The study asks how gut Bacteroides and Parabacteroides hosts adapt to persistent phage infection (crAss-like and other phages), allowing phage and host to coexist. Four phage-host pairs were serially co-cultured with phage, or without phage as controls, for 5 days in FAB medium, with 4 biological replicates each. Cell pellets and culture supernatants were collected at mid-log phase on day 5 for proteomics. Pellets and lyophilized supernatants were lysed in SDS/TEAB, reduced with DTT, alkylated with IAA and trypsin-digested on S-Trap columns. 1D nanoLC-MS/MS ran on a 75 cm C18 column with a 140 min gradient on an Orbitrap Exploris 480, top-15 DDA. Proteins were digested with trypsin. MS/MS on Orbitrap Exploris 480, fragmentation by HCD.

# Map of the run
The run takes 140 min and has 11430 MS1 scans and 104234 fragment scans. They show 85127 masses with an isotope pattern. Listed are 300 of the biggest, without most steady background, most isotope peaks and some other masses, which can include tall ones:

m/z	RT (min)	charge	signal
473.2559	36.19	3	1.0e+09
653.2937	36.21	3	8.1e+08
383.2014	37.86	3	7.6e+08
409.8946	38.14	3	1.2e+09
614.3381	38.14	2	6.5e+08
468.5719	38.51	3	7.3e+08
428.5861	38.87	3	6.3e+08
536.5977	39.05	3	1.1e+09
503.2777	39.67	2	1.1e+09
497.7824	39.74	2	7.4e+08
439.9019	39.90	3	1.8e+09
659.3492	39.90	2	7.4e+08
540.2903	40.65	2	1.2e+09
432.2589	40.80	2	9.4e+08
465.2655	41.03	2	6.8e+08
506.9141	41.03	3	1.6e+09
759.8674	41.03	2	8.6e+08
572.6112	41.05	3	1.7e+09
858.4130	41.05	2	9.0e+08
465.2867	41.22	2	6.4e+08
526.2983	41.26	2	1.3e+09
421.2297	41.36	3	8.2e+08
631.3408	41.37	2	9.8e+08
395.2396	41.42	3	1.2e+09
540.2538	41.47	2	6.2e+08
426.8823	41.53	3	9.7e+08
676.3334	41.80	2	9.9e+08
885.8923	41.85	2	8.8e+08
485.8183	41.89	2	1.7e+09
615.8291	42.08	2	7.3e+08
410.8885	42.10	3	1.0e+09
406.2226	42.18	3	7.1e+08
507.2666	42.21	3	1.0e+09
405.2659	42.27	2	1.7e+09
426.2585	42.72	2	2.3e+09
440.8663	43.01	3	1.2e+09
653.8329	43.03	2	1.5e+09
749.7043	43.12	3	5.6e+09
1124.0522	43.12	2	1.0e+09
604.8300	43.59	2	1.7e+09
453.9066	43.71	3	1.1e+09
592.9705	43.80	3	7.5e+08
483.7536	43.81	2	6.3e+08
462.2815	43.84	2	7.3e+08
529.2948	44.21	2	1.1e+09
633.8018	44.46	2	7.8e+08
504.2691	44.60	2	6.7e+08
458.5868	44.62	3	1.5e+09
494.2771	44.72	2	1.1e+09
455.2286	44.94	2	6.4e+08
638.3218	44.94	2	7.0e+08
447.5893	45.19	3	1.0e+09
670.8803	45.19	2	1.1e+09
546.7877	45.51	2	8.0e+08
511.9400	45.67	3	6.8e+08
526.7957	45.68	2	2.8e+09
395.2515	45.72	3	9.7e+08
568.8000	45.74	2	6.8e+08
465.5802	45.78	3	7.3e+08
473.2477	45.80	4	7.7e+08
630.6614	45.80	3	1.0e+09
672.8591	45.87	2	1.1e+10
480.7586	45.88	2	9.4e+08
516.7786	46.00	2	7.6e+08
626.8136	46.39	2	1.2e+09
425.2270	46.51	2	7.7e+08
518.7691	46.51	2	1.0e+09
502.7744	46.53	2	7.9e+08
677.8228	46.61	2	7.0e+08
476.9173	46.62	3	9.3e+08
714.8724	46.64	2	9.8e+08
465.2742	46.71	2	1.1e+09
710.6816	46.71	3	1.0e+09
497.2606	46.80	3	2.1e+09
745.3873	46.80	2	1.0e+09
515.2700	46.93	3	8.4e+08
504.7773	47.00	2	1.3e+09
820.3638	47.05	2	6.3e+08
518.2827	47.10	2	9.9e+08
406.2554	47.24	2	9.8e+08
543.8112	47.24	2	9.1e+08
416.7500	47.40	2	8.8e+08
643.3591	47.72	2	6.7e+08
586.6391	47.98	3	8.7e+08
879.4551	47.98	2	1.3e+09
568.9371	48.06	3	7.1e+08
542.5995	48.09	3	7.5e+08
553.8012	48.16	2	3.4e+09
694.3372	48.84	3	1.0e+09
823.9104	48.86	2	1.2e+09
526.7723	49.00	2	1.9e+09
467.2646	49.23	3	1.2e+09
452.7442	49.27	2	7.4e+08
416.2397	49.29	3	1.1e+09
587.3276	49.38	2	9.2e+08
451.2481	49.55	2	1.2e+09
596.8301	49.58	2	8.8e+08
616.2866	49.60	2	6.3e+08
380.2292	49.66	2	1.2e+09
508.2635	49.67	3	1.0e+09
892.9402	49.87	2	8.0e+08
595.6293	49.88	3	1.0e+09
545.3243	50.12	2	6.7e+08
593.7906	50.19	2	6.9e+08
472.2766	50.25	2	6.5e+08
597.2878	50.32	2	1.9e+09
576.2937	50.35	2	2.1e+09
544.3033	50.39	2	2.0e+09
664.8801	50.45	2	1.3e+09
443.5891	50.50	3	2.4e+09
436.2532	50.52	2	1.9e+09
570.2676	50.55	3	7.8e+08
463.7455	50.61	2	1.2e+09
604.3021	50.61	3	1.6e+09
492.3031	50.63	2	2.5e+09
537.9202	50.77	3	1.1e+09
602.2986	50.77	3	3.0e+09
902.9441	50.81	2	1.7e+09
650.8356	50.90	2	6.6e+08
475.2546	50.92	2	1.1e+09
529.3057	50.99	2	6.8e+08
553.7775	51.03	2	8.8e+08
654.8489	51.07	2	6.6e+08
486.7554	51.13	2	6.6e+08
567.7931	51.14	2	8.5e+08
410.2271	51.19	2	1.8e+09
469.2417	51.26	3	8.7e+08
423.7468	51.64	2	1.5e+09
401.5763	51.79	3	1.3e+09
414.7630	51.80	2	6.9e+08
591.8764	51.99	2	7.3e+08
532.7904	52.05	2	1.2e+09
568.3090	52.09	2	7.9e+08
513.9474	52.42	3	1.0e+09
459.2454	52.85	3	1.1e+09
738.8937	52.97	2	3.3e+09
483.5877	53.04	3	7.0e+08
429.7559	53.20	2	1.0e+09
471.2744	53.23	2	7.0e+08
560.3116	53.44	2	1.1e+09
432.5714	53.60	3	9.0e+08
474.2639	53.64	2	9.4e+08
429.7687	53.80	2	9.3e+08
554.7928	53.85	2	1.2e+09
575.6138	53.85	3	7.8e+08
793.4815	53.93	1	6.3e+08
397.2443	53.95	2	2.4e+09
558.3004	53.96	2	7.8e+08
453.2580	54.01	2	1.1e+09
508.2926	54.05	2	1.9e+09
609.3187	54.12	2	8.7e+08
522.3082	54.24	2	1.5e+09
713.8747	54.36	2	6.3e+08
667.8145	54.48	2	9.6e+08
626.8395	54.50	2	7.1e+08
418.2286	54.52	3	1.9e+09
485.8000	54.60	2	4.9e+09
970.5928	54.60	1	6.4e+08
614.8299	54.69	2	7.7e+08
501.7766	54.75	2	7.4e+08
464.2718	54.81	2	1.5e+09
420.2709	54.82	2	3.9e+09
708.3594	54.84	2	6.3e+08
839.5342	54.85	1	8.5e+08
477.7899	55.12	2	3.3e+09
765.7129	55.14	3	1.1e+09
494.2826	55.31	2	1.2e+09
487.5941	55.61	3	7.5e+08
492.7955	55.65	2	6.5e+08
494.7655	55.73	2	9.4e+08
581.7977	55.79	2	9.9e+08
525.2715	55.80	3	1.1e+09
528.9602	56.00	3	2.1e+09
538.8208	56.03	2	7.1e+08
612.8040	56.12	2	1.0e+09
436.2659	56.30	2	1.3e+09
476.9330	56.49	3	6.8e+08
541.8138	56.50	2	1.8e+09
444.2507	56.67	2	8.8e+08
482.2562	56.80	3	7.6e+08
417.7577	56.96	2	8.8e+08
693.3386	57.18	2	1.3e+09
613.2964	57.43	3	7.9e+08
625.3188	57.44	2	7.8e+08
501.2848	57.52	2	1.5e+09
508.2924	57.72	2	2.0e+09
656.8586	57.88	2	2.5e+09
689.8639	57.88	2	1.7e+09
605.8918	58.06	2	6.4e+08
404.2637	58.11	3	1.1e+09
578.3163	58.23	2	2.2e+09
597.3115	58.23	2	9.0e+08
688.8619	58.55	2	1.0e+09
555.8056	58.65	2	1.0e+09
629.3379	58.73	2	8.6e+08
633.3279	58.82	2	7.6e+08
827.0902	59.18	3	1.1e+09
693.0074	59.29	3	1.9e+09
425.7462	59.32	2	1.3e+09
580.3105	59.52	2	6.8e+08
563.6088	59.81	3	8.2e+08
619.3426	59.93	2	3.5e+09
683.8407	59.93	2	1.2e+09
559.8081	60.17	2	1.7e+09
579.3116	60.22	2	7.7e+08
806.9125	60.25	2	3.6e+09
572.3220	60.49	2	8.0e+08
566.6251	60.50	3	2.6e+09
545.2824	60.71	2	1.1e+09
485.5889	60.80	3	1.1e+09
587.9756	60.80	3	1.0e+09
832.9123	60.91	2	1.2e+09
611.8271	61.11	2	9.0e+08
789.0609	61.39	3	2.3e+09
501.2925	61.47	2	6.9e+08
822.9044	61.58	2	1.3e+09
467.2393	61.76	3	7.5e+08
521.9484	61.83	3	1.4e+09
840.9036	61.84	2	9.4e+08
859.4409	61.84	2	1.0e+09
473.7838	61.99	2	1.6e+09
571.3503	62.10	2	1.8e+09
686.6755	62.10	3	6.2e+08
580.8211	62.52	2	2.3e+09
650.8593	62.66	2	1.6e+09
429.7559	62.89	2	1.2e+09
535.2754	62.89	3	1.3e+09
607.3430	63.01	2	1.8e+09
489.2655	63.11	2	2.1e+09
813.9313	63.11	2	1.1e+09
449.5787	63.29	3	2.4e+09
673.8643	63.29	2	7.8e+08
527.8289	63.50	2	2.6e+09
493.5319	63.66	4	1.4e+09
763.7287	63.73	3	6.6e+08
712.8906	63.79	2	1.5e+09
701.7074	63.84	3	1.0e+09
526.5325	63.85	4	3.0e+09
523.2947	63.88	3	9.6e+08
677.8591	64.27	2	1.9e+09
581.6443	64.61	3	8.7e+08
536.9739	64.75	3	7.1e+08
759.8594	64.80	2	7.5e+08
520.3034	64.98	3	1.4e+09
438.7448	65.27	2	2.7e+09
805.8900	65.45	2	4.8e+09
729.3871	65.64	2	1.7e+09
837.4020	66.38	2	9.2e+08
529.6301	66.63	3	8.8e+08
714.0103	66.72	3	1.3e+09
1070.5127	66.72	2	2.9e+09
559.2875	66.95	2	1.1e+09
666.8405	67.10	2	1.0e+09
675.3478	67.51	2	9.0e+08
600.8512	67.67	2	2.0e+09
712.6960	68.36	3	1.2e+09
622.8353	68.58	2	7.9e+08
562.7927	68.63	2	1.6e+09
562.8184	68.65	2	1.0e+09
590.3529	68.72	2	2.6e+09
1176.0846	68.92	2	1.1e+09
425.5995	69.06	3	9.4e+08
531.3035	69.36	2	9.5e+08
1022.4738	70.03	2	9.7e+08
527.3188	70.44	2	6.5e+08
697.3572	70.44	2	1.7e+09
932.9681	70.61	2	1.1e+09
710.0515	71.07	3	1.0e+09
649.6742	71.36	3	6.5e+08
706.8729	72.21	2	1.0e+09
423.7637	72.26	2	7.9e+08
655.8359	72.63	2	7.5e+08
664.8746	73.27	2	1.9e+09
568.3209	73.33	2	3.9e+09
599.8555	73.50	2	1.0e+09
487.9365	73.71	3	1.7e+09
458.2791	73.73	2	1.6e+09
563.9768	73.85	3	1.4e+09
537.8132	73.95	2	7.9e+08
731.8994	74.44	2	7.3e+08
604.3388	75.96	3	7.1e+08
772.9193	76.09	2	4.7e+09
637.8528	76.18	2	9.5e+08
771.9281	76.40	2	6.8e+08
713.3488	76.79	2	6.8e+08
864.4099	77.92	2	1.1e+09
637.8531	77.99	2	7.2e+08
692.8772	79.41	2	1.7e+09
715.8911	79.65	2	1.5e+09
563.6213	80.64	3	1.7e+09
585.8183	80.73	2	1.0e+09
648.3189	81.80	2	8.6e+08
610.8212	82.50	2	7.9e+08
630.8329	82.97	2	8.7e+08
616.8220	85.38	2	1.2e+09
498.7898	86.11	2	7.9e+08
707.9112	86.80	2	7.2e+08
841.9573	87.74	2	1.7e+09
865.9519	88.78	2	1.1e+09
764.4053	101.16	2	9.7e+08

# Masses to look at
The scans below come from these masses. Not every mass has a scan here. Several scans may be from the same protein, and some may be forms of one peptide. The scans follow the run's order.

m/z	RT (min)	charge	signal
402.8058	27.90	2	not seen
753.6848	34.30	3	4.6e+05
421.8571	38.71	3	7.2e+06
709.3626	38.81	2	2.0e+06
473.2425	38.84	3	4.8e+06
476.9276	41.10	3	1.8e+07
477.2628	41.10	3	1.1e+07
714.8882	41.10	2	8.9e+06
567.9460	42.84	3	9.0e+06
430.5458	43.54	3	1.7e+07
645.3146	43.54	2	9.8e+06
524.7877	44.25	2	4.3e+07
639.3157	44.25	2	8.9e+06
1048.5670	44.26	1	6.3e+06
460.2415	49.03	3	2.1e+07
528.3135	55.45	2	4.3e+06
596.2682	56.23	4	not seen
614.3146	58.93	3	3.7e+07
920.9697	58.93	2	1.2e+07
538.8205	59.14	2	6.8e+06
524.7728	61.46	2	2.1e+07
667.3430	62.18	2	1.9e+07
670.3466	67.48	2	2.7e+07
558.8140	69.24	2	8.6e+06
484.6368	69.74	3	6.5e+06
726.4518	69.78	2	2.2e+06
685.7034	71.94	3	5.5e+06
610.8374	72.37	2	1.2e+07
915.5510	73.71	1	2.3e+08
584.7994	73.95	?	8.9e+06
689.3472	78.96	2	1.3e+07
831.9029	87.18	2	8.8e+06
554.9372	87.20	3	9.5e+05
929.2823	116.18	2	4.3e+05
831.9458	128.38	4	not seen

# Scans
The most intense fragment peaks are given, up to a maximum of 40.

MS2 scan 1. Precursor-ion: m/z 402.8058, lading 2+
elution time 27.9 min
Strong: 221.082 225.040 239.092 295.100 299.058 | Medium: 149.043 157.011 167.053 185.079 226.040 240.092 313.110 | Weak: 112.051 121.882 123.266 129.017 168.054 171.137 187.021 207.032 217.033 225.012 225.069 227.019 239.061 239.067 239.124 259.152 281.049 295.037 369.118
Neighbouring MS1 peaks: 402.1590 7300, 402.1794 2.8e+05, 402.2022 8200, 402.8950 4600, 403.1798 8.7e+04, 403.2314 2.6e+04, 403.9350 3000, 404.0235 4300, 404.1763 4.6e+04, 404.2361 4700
What it could be: unidentified

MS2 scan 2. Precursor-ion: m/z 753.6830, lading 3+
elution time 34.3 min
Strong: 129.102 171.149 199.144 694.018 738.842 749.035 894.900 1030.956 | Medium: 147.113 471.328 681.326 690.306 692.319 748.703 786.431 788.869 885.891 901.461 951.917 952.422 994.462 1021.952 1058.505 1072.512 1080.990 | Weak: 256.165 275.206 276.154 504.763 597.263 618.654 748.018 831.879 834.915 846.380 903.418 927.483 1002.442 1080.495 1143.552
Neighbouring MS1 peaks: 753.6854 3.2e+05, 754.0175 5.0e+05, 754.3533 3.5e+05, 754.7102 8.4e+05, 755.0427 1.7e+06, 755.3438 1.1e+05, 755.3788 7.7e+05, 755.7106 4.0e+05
What it could be: none found

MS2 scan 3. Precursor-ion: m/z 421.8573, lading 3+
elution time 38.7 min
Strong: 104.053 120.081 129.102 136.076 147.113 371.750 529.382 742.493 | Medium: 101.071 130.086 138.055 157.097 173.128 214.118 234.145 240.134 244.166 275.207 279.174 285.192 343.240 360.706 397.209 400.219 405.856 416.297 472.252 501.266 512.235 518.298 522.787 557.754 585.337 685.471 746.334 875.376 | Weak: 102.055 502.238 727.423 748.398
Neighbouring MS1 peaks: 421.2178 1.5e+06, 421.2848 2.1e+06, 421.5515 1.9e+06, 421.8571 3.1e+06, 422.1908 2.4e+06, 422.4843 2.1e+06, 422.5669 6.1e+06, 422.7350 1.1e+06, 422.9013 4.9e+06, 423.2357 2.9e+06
What it could be: {"MEKESFDYSK": "99%"}
From: Uncharacterized protein (BILFYP9_00536, A0A6N2RAZ2, Bacteroides intestinalis)
Peak assignments:
147.113  y1
234.145  y2
397.209  y3
512.235  y4
746.334  y6
875.376  y7
502.238  y8++
129.102  y1-H2O
130.086  y1-NH3
557.754  y9-H2O++
102.055  imm. E
104.053  imm. M
120.081  imm. F
136.076  imm. Y
Likely also present: VGGVILRK, charge 2, m/z 421.28; its peaks: b2 157.097, b3 214.118, y3 416.297, y4 529.382, y6 685.471, y7 742.493

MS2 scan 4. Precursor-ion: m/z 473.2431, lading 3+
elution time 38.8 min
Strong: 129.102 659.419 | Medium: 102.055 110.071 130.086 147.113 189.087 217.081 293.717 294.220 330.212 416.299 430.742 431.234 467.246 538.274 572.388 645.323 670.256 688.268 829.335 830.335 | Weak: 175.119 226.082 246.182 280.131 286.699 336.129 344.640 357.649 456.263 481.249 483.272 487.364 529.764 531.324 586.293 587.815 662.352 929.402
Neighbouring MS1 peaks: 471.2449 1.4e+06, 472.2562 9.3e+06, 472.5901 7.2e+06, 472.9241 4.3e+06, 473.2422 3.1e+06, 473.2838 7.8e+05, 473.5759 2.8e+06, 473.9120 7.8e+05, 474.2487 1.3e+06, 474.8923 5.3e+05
What it could be: {"SDHFNSASGVLRK": "90%"}
From: histidine kinase (DWX27_14020, A0AAQ0RS48, Bacteroides intestinalis)
Peak assignments:
147.113  y1
416.299  y3
572.388  y5
286.699  y5++
659.419  y6
330.212  y6++
688.268  b6
344.640  b6++
129.102  y1-H2O
130.086  y1-NH3
670.256  b6-H2O
336.129  b6-NH3++
467.246  precursor-H2O+++
110.071  imm. H

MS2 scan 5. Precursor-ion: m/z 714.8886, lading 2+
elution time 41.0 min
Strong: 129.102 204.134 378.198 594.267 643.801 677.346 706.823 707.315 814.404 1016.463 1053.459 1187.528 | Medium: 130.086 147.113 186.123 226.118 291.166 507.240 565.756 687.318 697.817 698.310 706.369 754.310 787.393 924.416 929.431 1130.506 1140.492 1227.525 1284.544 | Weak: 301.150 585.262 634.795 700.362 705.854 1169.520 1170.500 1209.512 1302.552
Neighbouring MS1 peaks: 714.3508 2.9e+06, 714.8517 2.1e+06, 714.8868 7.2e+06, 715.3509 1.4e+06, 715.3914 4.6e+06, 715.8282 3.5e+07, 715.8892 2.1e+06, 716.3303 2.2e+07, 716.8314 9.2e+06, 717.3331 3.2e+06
What it could be: {"KGETLLSPAEQQK": "90%"}
From: Uncharacterized protein (BILFYP9_00536, A0A6N2RAZ2, Bacteroides intestinalis)
Peak assignments:
147.113  y1
700.362  y6
787.393  y7
186.123  b2
129.102  y1-H2O
130.086  y1-NH3
706.369  precursor-NH3++

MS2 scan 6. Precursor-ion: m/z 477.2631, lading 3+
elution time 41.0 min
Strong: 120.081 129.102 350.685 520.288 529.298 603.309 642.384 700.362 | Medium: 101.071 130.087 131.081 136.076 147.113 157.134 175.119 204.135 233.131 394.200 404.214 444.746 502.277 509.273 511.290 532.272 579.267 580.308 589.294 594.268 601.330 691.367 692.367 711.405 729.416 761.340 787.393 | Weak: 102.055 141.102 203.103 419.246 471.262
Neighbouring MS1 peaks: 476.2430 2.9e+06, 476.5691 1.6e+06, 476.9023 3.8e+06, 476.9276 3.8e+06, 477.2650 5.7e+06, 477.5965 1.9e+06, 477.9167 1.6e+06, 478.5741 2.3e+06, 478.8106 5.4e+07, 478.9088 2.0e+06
What it could be: {"KGETLLSPAEQQK at M+1": "99%"}
From: Uncharacterized protein (BILFYP9_00536, A0A6N2RAZ2, Bacteroides intestinalis)
Peak assignments:
147.113  y1
532.272  y4
603.309  y5
700.362  y6
350.685  y6++
787.393  y7
394.200  y7++
529.298  b5
642.384  b6
729.416  b7
129.102  y1-H2O
130.087  y1-NH3
511.290  b5-H2O
711.405  b7-H2O
101.071  imm. Q
102.055  imm. E

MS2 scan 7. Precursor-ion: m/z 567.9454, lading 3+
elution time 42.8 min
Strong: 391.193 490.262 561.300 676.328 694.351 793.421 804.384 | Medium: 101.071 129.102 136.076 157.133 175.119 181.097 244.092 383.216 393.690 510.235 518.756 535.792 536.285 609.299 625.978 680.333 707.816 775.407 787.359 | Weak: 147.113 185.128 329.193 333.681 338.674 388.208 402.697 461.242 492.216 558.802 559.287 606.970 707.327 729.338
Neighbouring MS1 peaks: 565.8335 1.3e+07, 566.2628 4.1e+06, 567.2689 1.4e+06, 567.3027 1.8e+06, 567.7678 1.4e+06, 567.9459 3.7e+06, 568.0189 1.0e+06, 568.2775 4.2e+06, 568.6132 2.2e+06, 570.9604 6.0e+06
What it could be: no reliable match

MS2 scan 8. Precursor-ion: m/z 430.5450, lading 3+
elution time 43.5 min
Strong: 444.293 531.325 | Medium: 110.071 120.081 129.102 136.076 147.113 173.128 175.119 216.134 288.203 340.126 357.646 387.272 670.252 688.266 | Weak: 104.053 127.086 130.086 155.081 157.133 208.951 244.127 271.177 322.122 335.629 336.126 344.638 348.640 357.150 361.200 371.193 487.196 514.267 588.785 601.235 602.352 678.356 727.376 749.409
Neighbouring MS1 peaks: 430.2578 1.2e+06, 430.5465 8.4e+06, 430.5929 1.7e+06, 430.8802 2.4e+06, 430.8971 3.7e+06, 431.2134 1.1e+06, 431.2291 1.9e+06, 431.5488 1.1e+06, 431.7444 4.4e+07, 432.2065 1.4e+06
Compared with scan 4, the neutral mass is about 128.09 Da lighter. The peaks in common include scan 4's b6 and b6++. Shifted by that mass: that scan's y3 to 288.203 (y2 here), y5 to 444.293 (y4 here), y6 to 531.325 (y5 here).
What it could be: {"SDHFNSASGVLR": "99%"}
From: histidine kinase (DWX27_14020, A0AAQ0RS48, Bacteroides intestinalis)
Peak assignments:
175.119  y1
288.203  y2
387.272  y3
444.293  y4
531.325  y5
340.126  b3
487.196  b4
601.235  b5
688.266  b6
344.638  b6++
271.177  y2-NH3
670.252  b6-H2O
335.629  b6-H2O++
336.126  b6-NH3++
244.127  int SGV
110.071  imm. H
120.081  imm. F

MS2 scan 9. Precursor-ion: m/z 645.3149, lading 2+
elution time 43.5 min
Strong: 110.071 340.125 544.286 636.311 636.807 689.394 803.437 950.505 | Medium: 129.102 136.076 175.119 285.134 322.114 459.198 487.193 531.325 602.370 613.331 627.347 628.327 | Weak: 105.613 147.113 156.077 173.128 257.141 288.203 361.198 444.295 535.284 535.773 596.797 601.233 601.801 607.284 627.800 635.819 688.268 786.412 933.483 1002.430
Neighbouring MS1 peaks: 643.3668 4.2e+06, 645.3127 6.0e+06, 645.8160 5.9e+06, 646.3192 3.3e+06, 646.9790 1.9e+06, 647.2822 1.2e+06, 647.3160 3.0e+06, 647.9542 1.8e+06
The same neutral mass as scan 8, at another charge and at about the same time. The peaks in common include scan 8's b3, b4, b5, b6, y1, y2, y4 and y5.
What it could be: {"SDHFNSASGVLR": "99%"}
From: histidine kinase (DWX27_14020, A0AAQ0RS48, Bacteroides intestinalis)
Peak assignments:
175.119  y1
288.203  y2
444.295  y4
531.325  y5
689.394  y7
803.437  y8
950.505  y9
544.286  y10++
601.801  y11++
340.125  b3
487.193  b4
601.233  b5
688.268  b6
1002.430  b10
786.412  y8-NH3
933.483  y9-NH3
535.284  y10-H2O++
535.773  y10-NH3++
322.114  b3-H2O
459.198  a4
636.311  precursor-H2O++
636.807  precursor-NH3++
257.141  int HF-CO
285.134  int HF
110.071  imm. H

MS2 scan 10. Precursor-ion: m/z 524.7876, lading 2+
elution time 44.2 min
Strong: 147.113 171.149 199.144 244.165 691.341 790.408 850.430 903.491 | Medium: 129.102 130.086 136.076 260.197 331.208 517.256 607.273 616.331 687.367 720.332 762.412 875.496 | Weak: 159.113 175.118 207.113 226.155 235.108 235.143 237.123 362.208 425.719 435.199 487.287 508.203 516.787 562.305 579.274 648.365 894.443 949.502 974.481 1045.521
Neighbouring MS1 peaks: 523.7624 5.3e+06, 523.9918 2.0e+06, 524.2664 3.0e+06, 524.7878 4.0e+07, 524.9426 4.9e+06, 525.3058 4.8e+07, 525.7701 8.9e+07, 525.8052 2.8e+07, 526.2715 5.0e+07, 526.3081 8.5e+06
What it could be: {"VVYAESGVPK": "99%"}
From: histidine kinase (DWX27_14020, A0AAQ0RS48, Bacteroides intestinalis)
Peak assignments:
147.113  y1
244.165  y2
487.287  y5
616.331  y6
687.367  y7
850.430  y8
425.719  y8++
949.502  y9
199.144  b2
362.208  b3
129.102  y1-H2O
130.086  y1-NH3
226.155  y2-H2O
235.143  y5-H2O++
171.149  a2
207.113  int YA-CO
235.108  int YA
136.076  imm. Y

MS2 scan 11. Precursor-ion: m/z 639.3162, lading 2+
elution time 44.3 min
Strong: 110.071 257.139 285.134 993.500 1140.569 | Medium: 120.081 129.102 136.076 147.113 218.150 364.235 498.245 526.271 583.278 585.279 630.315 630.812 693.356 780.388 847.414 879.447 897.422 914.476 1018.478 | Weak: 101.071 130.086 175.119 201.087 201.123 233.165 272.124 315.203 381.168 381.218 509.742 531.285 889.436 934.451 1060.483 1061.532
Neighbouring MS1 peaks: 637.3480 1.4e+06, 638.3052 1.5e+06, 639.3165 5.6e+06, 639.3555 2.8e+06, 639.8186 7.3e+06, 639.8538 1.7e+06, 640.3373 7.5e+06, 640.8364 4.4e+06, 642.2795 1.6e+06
What it could be: {"HFNVSPSQYAK": "99%"}
From: histidine kinase (DWX27_14020, A0AAQ0RS48, Bacteroides intestinalis)
Peak assignments:
147.113  y1
218.150  y2
693.356  y6
780.388  y7
993.500  y9
1140.569  y10
285.134  b2
498.245  b4
585.279  b5
897.422  b8
1060.483  b9
129.102  y1-H2O
130.086  y1-NH3
201.123  y2-NH3
381.168  b3-H2O
257.139  a2
630.315  precursor-H2O++
272.124  int SPS
101.071  imm. Q
110.071  imm. H
120.081  imm. F
136.076  imm. Y
630.812  precursor-H2O++ isotope

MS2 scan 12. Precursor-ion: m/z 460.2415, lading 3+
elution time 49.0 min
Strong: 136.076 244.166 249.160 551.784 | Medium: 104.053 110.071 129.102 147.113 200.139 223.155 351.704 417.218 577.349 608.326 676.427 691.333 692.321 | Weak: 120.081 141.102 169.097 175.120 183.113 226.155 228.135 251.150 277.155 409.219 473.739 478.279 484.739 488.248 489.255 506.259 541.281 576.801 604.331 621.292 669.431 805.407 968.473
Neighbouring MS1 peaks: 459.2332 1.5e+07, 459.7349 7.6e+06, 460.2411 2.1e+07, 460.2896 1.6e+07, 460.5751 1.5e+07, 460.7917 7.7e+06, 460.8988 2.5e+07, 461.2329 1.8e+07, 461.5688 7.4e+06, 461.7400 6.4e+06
What it could be: {"YLGVEDGLSNRR": "90%", "YIGVEDGLSNRR": "10%"}
Mass alone cannot separate the I and L versions.
From: histidine kinase (DWX27_14020, A0AAQ0RS48, Bacteroides intestinalis)
Peak assignments (top candidate):
175.120  y1
351.704  y6++
409.219  y7++
473.739  y8++
551.784  y10++
608.326  y11++
277.155  b2
249.160  a2
136.076  imm. Y
Likely also present: MPALYIADGHHR, charge 3, m/z 460.90; its peaks: y4 506.259, y6 692.321, y7 805.407, y8 968.473

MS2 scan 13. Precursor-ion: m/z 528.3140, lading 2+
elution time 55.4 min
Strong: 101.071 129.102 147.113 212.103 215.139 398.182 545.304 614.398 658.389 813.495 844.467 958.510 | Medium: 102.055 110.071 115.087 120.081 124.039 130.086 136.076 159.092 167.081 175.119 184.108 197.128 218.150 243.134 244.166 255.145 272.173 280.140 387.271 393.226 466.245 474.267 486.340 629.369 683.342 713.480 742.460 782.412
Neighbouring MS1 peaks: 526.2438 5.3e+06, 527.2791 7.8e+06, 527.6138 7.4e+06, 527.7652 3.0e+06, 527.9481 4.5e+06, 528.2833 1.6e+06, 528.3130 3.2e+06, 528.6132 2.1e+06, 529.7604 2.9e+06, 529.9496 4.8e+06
What it could be: {"ELAQQVLVR": "99%"}
From: Phosphate-specific transport system accessory protein PhoU (HMPREF2531_01154, A0A139LQZ8, Bacteroides intestinalis)
Peak assignments:
175.119  y1
387.271  y3
486.340  y4
614.398  y5
742.460  y6
813.495  y7
243.134  b2
102.055  a1
215.139  a2
101.071  imm. Q

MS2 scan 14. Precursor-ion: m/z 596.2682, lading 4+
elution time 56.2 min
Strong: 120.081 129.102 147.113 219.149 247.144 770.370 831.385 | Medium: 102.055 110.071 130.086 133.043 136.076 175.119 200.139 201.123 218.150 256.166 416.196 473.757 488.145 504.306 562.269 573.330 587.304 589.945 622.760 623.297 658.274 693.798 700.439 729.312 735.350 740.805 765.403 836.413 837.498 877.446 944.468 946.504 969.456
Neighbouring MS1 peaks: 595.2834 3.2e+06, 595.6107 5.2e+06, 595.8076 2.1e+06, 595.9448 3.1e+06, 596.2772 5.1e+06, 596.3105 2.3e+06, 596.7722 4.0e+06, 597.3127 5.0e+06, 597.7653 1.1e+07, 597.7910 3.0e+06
What it could be: {"VPHNFGLC[Carbamidomethyl]AAADC[Carbamidomethyl]PHADTC[Carbamidomethyl]LR": "90%"}
From: Uncharacterized protein (BILFYP9_00536, A0A6N2RAZ2, Bacteroides intestinalis)
Peak assignments:
175.119  y1
735.350  y6
969.456  y8
622.760  y10++
658.274  y11++
693.798  y12++
729.312  y13++
765.403  b7
416.196  int LC[Carbamidomethyl]AA
110.071  imm. H
120.081  imm. F
133.043  imm. C(cam)

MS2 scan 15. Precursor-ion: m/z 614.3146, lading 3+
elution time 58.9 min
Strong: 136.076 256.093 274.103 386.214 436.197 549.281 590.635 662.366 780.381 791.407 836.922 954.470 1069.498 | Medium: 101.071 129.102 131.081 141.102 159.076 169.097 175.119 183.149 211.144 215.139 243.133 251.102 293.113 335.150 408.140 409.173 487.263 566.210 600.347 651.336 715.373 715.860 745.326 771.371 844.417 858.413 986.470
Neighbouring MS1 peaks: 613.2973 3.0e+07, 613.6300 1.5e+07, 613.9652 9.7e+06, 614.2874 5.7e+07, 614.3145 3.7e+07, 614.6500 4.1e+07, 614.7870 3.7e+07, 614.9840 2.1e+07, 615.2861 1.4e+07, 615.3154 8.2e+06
What it could be: {"APLEELSEKEDLTPGGR": "99%"}
From: histidine kinase (DWX27_14020, A0AAQ0RS48, Bacteroides intestinalis)
Peak assignments:
175.119  y1
386.214  y4
487.263  y5
600.347  y6
715.373  y7
844.417  y8
651.336  y12++
715.860  y13++
780.381  y14++
836.922  y15++
590.635  y16+++
169.097  b2
771.371  y14-H2O++
141.102  a2
Likely also present: ASDYEILTC[Carbamidomethyl]R, charge 2, m/z 614.29; its peaks: b2 159.076, b3 274.103, y2 335.150, y3 436.197, y4 549.281, b5 566.210, y5 662.366, y6 791.407, y7 954.470, y8 1069.498

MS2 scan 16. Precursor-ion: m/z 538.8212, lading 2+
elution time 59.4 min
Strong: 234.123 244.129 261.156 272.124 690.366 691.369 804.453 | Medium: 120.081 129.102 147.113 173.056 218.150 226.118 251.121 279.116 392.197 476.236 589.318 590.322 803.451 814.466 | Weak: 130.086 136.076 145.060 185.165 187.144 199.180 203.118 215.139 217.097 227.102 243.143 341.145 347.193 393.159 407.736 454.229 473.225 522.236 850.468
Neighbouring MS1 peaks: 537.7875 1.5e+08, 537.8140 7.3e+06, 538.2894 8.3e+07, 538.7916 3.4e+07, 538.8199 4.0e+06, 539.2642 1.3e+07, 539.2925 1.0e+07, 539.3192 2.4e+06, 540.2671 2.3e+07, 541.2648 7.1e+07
What it could be: {"FIRSGRVNK": "50%"}
From: Glycosyl hydrolases family 43 (SAMN05216250_11444, A0A1I4UXB5, Bacteroides xylanisolvens), if the peptide is right
Peak assignments:
147.113  y1
261.156  b2
129.102  y1-H2O
130.086  y1-NH3
244.129  y2-NH3
120.081  imm. F

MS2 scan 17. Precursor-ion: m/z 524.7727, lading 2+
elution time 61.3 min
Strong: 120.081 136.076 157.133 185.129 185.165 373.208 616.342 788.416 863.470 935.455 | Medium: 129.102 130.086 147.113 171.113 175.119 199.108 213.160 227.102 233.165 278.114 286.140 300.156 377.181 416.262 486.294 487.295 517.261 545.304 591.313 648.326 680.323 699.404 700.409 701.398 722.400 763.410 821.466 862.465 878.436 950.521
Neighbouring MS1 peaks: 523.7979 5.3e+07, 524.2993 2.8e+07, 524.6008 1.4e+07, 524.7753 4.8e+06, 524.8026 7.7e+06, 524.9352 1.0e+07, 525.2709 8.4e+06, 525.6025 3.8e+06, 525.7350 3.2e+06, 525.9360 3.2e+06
What it could be: {"LGDFAEGIAR": "99%"}
From: Phosphate-specific transport system accessory protein PhoU (HMPREF2531_01154, A0A139LQZ8, Bacteroides intestinalis)
Peak assignments:
175.119  y1
416.262  y4
545.304  y5
616.342  y6
763.410  y7
878.436  y8
935.455  y9
171.113  b2
286.140  b3
300.156  int EGI
120.081  imm. F
Likely also present: ALYNVIPEK, charge 2, m/z 523.80; its peaks: y1 147.113, b2 185.129, y3 373.208, y4 486.294, y6 699.404, y7 862.465

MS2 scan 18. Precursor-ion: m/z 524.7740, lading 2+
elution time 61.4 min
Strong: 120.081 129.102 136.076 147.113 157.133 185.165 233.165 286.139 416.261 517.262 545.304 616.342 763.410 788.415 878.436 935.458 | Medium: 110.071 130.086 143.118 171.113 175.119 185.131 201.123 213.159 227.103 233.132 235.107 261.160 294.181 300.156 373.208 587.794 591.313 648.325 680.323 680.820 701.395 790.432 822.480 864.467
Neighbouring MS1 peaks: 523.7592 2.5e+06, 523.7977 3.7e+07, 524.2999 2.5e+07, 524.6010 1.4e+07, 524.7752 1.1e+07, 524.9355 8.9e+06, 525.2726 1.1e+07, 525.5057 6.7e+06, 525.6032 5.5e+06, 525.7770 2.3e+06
The same precursor as scan 17 and at about the same time. The peaks in common include that scan's b3, y1, y4, y5, y6, y7, y8 and y9.
What it could be: {"LGDFAEGIAR": "99%"}
From: Phosphate-specific transport system accessory protein PhoU (HMPREF2531_01154, A0A139LQZ8, Bacteroides intestinalis)
Peak assignments:
175.119  y1
416.261  y4
545.304  y5
616.342  y6
763.410  y7
878.436  y8
935.458  y9
171.113  b2
286.139  b3
143.118  a2
300.156  int EGI
120.081  imm. F

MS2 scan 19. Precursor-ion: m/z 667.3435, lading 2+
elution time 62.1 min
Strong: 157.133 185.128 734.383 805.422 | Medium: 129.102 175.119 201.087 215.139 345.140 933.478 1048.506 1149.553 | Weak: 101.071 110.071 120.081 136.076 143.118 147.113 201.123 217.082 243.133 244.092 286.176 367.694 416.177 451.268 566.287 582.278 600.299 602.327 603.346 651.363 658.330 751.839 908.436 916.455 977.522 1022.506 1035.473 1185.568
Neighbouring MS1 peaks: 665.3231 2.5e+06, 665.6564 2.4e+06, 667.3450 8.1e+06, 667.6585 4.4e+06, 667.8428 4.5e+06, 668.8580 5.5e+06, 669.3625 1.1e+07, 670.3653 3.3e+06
What it could be: {"ALTDQAPADYIR": "99%"}
From: histidine kinase (DWX27_14020, A0AAQ0RS48, Bacteroides intestinalis)
Peak assignments:
175.119  y1
451.268  y3
566.287  y4
734.383  y6
367.694  y6++
805.422  y7
933.478  y8
1048.506  y9
1149.553  y10
185.128  b2
286.176  b3
600.299  b6
916.455  y8-NH3
157.133  a2
658.330  precursor-H2O++
215.139  int LT
217.082  int TD
244.092  int DQ
345.140  int TDQ
416.177  int TDQA
101.071  imm. Q
136.076  imm. Y

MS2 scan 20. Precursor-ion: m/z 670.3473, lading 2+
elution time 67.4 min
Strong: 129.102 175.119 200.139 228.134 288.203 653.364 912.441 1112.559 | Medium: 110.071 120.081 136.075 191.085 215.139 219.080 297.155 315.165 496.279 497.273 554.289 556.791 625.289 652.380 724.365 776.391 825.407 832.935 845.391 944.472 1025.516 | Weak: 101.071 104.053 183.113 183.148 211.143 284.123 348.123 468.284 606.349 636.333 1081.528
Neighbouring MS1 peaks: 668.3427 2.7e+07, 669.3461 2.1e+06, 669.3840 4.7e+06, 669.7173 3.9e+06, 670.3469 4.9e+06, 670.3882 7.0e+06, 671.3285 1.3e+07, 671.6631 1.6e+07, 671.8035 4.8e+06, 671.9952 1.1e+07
What it could be: {"NISLSTVYDTAR": "99%"}
From: histidine kinase (DWX27_14020, A0AAQ0RS48, Bacteroides intestinalis)
Peak assignments:
175.119  y1
625.289  y5
724.365  y6
825.407  y7
912.441  y8
1025.516  y9
1112.559  y10
556.791  y10++
228.134  b2
315.165  b3
297.155  b3-H2O
497.273  b5-H2O
200.139  a2
136.075  imm. Y

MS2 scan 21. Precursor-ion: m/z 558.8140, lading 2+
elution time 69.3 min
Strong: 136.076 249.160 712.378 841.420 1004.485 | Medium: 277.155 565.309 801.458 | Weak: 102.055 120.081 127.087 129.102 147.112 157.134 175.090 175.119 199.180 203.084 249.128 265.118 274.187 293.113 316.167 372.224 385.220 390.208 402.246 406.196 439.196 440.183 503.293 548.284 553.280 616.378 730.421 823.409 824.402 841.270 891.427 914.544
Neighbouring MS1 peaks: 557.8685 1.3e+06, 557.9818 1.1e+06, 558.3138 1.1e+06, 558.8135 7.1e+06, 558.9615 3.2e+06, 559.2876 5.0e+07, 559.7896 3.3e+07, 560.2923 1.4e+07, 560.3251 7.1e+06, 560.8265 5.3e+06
What it could be: {"AMIANILTNR": "90%"}
From: histidine kinase (DWX27_14020, A0AAQ0RS48, Bacteroides intestinalis)
Peak assignments:
175.119  y1
390.208  y3
503.293  y4
616.378  y5
730.421  y6
801.458  y7
914.544  y8
203.084  b2
316.167  b3
175.090  a2

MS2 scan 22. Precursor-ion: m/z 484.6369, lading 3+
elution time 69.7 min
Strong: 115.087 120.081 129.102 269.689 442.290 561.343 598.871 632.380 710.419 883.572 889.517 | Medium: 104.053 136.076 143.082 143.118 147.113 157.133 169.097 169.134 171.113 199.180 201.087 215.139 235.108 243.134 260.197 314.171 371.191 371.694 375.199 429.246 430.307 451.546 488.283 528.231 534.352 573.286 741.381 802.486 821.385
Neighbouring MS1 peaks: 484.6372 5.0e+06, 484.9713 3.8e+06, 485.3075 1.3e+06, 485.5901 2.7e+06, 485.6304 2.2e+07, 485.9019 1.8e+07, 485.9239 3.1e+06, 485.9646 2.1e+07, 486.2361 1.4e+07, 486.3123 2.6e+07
What it could be: {"AAIEALPAKISVIR": "90%"}
From: Stress responsive A/B Barrel Domain protein (BILFYP9_01359, A0A6N2T3X7, Bacteroides intestinalis)
Peak assignments:
883.572  y8
442.290  y8++
534.352  y10++
598.871  y11++
143.082  b2
115.087  a2

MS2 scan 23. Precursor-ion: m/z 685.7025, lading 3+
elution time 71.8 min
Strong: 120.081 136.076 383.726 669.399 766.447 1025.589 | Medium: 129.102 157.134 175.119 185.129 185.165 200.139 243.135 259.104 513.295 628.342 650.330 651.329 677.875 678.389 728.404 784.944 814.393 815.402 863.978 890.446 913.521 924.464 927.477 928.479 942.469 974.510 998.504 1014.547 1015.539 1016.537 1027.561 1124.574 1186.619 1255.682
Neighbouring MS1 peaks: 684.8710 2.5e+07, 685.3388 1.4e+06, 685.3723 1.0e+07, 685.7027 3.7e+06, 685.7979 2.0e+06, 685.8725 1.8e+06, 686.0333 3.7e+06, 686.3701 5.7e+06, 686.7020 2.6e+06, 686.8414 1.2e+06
What it could be: {"IAYTHTPASVTFPPTLNPK": "90%"}
From: Uncharacterized protein (BILFYP9_00536, A0A6N2RAZ2, Bacteroides intestinalis)
Peak assignments:
669.399  y6
766.447  y7
383.726  y7++
913.521  y8
185.129  b2
942.469  b9
129.102  y1-H2O
927.477  y17-NH3++
924.464  b9-H2O
1124.574  b11-H2O
157.134  a2
120.081  imm. F
136.076  imm. Y

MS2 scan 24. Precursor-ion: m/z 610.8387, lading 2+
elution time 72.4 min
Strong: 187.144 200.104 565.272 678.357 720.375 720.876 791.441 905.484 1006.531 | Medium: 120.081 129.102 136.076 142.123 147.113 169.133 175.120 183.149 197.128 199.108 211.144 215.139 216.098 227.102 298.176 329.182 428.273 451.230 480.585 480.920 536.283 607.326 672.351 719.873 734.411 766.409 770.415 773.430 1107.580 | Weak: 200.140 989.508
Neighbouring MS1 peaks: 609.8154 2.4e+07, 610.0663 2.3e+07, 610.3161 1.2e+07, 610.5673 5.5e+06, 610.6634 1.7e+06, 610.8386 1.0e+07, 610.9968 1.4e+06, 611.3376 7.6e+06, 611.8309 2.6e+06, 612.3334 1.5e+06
What it could be: {"LTTNLINFER": "90%"}
From: histidine kinase (DWX27_14020, A0AAQ0RS48, Bacteroides intestinalis)
Peak assignments:
175.120  y1
451.230  y3
565.272  y4
678.357  y5
791.441  y6
905.484  y7
1006.531  y8
1107.580  y9
215.139  b2
773.430  y6-H2O
989.508  y8-NH3
197.128  b2-H2O
298.176  b3-H2O
187.144  a2
216.098  int TN
329.182  int TNL
120.081  imm. F

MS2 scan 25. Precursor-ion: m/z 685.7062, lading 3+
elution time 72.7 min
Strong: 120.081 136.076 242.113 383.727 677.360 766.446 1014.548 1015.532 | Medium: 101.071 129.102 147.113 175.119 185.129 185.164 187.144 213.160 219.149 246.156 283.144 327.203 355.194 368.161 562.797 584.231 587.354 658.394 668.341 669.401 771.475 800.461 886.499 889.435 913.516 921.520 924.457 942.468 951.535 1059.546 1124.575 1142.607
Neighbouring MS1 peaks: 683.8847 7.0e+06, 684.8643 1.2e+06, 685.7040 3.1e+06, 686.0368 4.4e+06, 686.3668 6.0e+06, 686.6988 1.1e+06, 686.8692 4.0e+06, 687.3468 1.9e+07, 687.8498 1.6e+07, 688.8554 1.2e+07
Same precursor as scan 23. Shared peaks include that scan's b2, b9, y7, y7++ and y8.
What it could be: {"IAYTHTPASVTFPPTLNPK": "90%"}
From: Uncharacterized protein (BILFYP9_00536, A0A6N2RAZ2, Bacteroides intestinalis)
Peak assignments:
147.113  y1
766.446  y7
383.727  y7++
913.516  y8
185.129  b2
942.468  b9
129.102  y1-H2O
924.457  b9-H2O
1124.575  b11-H2O
120.081  imm. F
136.076  imm. Y

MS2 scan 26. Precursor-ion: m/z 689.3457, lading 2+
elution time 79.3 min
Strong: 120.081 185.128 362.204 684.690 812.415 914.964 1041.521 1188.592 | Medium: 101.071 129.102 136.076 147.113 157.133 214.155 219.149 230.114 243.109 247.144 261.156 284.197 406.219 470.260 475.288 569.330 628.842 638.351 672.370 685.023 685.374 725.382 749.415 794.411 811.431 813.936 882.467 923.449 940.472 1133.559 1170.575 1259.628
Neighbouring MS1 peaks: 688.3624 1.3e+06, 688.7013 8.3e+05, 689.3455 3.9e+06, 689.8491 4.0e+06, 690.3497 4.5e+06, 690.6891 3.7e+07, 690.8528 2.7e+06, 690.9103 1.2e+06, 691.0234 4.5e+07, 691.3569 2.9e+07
What it could be: unassigned

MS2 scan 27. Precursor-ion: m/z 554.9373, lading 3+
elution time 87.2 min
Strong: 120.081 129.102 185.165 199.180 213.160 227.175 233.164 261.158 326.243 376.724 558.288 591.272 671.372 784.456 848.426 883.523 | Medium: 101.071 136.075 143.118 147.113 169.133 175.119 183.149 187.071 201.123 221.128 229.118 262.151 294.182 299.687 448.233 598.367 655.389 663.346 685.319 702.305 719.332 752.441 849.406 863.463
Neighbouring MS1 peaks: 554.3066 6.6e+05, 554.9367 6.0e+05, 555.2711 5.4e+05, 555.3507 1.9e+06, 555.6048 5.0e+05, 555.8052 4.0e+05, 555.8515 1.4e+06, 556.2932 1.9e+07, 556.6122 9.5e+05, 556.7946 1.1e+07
What it could be: {"ADPFTIEGLQDVDSR": "90%"}
From: Fructoselysine 6-kinase (BILFYP9_02622, A0A6N2VH28, Bacteroides intestinalis)
Peak assignments:
175.119  y1
262.151  y2
591.272  y5
719.332  y6
187.071  b2
702.305  y6-NH3
101.071  imm. Q
120.081  imm. F
Likely also present: LLVILPEANK, charge 2, m/z 555.35; its peaks: y1 147.113, b2 227.175, b3 326.243, y5 558.288, y6 671.372, y7 784.456, y8 883.523

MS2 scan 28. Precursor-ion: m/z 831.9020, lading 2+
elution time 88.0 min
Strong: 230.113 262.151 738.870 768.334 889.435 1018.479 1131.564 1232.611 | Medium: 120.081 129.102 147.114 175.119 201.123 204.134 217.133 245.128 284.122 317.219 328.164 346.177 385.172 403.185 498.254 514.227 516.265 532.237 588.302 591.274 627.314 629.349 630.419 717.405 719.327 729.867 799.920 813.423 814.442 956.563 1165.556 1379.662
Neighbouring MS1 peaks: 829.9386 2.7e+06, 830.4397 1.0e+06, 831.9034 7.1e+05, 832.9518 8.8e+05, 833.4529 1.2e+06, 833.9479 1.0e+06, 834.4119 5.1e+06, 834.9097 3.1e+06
Same neutral mass as scan 27, in a different charge state. Shared peaks include scan 27's y1, y2, y5 and y6.
What it could be: {"ADPFTIEGLQDVDSR": "99%"}
From: Fructoselysine 6-kinase (BILFYP9_02622, A0A6N2VH28, Bacteroides intestinalis)
Peak assignments:
175.119  y1
262.151  y2
591.274  y5
719.327  y6
889.435  y8
1018.479  y9
1131.564  y10
1232.611  y11
738.870  y13++
284.122  b3
532.237  b5
729.867  y13-H2O++
514.227  b5-H2O
627.314  b6-H2O
217.133  int PF-CO
245.128  int PF
328.164  int PFT-H2O
346.177  int PFT
588.302  int PFTIE
120.081  imm. F

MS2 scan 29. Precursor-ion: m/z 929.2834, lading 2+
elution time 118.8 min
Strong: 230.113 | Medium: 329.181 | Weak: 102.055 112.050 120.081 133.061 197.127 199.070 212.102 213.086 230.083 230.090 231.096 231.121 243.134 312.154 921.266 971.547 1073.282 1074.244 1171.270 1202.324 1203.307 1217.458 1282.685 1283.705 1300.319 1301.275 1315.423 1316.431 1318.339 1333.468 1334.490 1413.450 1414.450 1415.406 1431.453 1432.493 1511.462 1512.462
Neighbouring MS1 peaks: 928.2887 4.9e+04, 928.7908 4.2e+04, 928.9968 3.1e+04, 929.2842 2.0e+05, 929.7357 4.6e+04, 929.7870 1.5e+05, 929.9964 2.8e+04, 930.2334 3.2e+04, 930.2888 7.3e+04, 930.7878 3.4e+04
What it could be: none found

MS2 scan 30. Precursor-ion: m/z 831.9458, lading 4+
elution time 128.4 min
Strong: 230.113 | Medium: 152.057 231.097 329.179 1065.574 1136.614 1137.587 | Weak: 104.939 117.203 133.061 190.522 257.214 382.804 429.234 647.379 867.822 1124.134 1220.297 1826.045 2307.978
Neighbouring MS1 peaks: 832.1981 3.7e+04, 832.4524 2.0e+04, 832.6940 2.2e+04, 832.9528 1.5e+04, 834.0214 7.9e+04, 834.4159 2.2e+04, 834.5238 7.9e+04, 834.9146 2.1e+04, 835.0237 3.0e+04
What it could be: unassigned

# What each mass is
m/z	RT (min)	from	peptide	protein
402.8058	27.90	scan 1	unknown	-
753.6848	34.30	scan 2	unknown	-
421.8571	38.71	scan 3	MEKESFDYSK	Uncharacterized protein (A0A6N2RAZ2)
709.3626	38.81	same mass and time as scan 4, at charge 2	SDHFNSASGVLRK	histidine kinase (A0AAQ0RS48)
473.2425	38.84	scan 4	SDHFNSASGVLRK	histidine kinase (A0AAQ0RS48)
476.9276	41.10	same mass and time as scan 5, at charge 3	KGETLLSPAEQQK	Uncharacterized protein (A0A6N2RAZ2)
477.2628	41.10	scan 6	KGETLLSPAEQQK at M+1	Uncharacterized protein (A0A6N2RAZ2)
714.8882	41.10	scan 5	KGETLLSPAEQQK	Uncharacterized protein (A0A6N2RAZ2)
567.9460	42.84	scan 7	unknown	-
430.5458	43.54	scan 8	SDHFNSASGVLR	histidine kinase (A0AAQ0RS48)
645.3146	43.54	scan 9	SDHFNSASGVLR	histidine kinase (A0AAQ0RS48)
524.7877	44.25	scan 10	VVYAESGVPK	histidine kinase (A0AAQ0RS48)
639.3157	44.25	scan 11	HFNVSPSQYAK	histidine kinase (A0AAQ0RS48)
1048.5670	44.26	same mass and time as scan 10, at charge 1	VVYAESGVPK	histidine kinase (A0AAQ0RS48)
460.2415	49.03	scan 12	YLGVEDGLSNRR	histidine kinase (A0AAQ0RS48)
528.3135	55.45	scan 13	ELAQQVLVR	Phosphate-specific transport system accessory protein PhoU (A0A139LQZ8)
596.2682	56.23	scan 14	VPHNFGLC[Carbamidomethyl]AAADC[Carbamidomethyl]PHADTC[Carbamidomethyl]LR	Uncharacterized protein (A0A6N2RAZ2)
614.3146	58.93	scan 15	APLEELSEKEDLTPGGR	histidine kinase (A0AAQ0RS48)
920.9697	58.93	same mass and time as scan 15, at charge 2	APLEELSEKEDLTPGGR	histidine kinase (A0AAQ0RS48)
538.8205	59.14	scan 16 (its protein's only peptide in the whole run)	FIRSGRVNK (uncertain)	Glycosyl hydrolases family 43 (A0A1I4UXB5), if the peptide is right (rests on one peptide)
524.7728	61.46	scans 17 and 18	LGDFAEGIAR	Phosphate-specific transport system accessory protein PhoU (A0A139LQZ8)
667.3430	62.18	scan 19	ALTDQAPADYIR	histidine kinase (A0AAQ0RS48)
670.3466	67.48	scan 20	NISLSTVYDTAR	histidine kinase (A0AAQ0RS48)
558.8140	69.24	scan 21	AMIANILTNR	histidine kinase (A0AAQ0RS48)
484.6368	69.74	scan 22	AAIEALPAKISVIR	Stress responsive A/B Barrel Domain protein (A0A6N2T3X7)
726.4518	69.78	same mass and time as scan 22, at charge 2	AAIEALPAKISVIR	Stress responsive A/B Barrel Domain protein (A0A6N2T3X7)
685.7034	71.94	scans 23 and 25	IAYTHTPASVTFPPTLNPK	Uncharacterized protein (A0A6N2RAZ2)
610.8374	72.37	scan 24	LTTNLINFER	histidine kinase (A0AAQ0RS48)
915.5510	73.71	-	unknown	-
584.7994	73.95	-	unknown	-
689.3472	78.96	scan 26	unknown	-
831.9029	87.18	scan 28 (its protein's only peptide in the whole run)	ADPFTIEGLQDVDSR	Fructoselysine 6-kinase (A0A6N2VH28) (rests on one peptide)
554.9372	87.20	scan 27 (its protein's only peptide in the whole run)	ADPFTIEGLQDVDSR	Fructoselysine 6-kinase (A0A6N2VH28) (rests on one peptide)
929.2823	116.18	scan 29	unknown	-
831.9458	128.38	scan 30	unknown	-

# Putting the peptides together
- Scans 3, 5, 6, 14, 23 and 25: 4 peptides of Uncharacterized protein (BILFYP9_00536, A0A6N2RAZ2, Bacteroides intestinalis). These scans cover residues 1-31, 33-51 and 108-120 of its 145 residues.
- Scans 4, 8, 9, 10, 11, 12, 15, 19, 20, 21 and 24: 10 peptides of histidine kinase (DWX27_14020, A0AAQ0RS48, Bacteroides intestinalis). These scans cover residues 24-35, 612-624, 826-842, 858-867, 1046-1067, 1187-1196, 1267-1278 and 1318-1328 of its 1339 residues.
- Scans 13, 17 and 18: 2 peptides of Phosphate-specific transport system accessory protein PhoU (HMPREF2531_01154, A0A139LQZ8, Bacteroides intestinalis). These scans cover residues 40-48 and 93-102 of its 231 residues.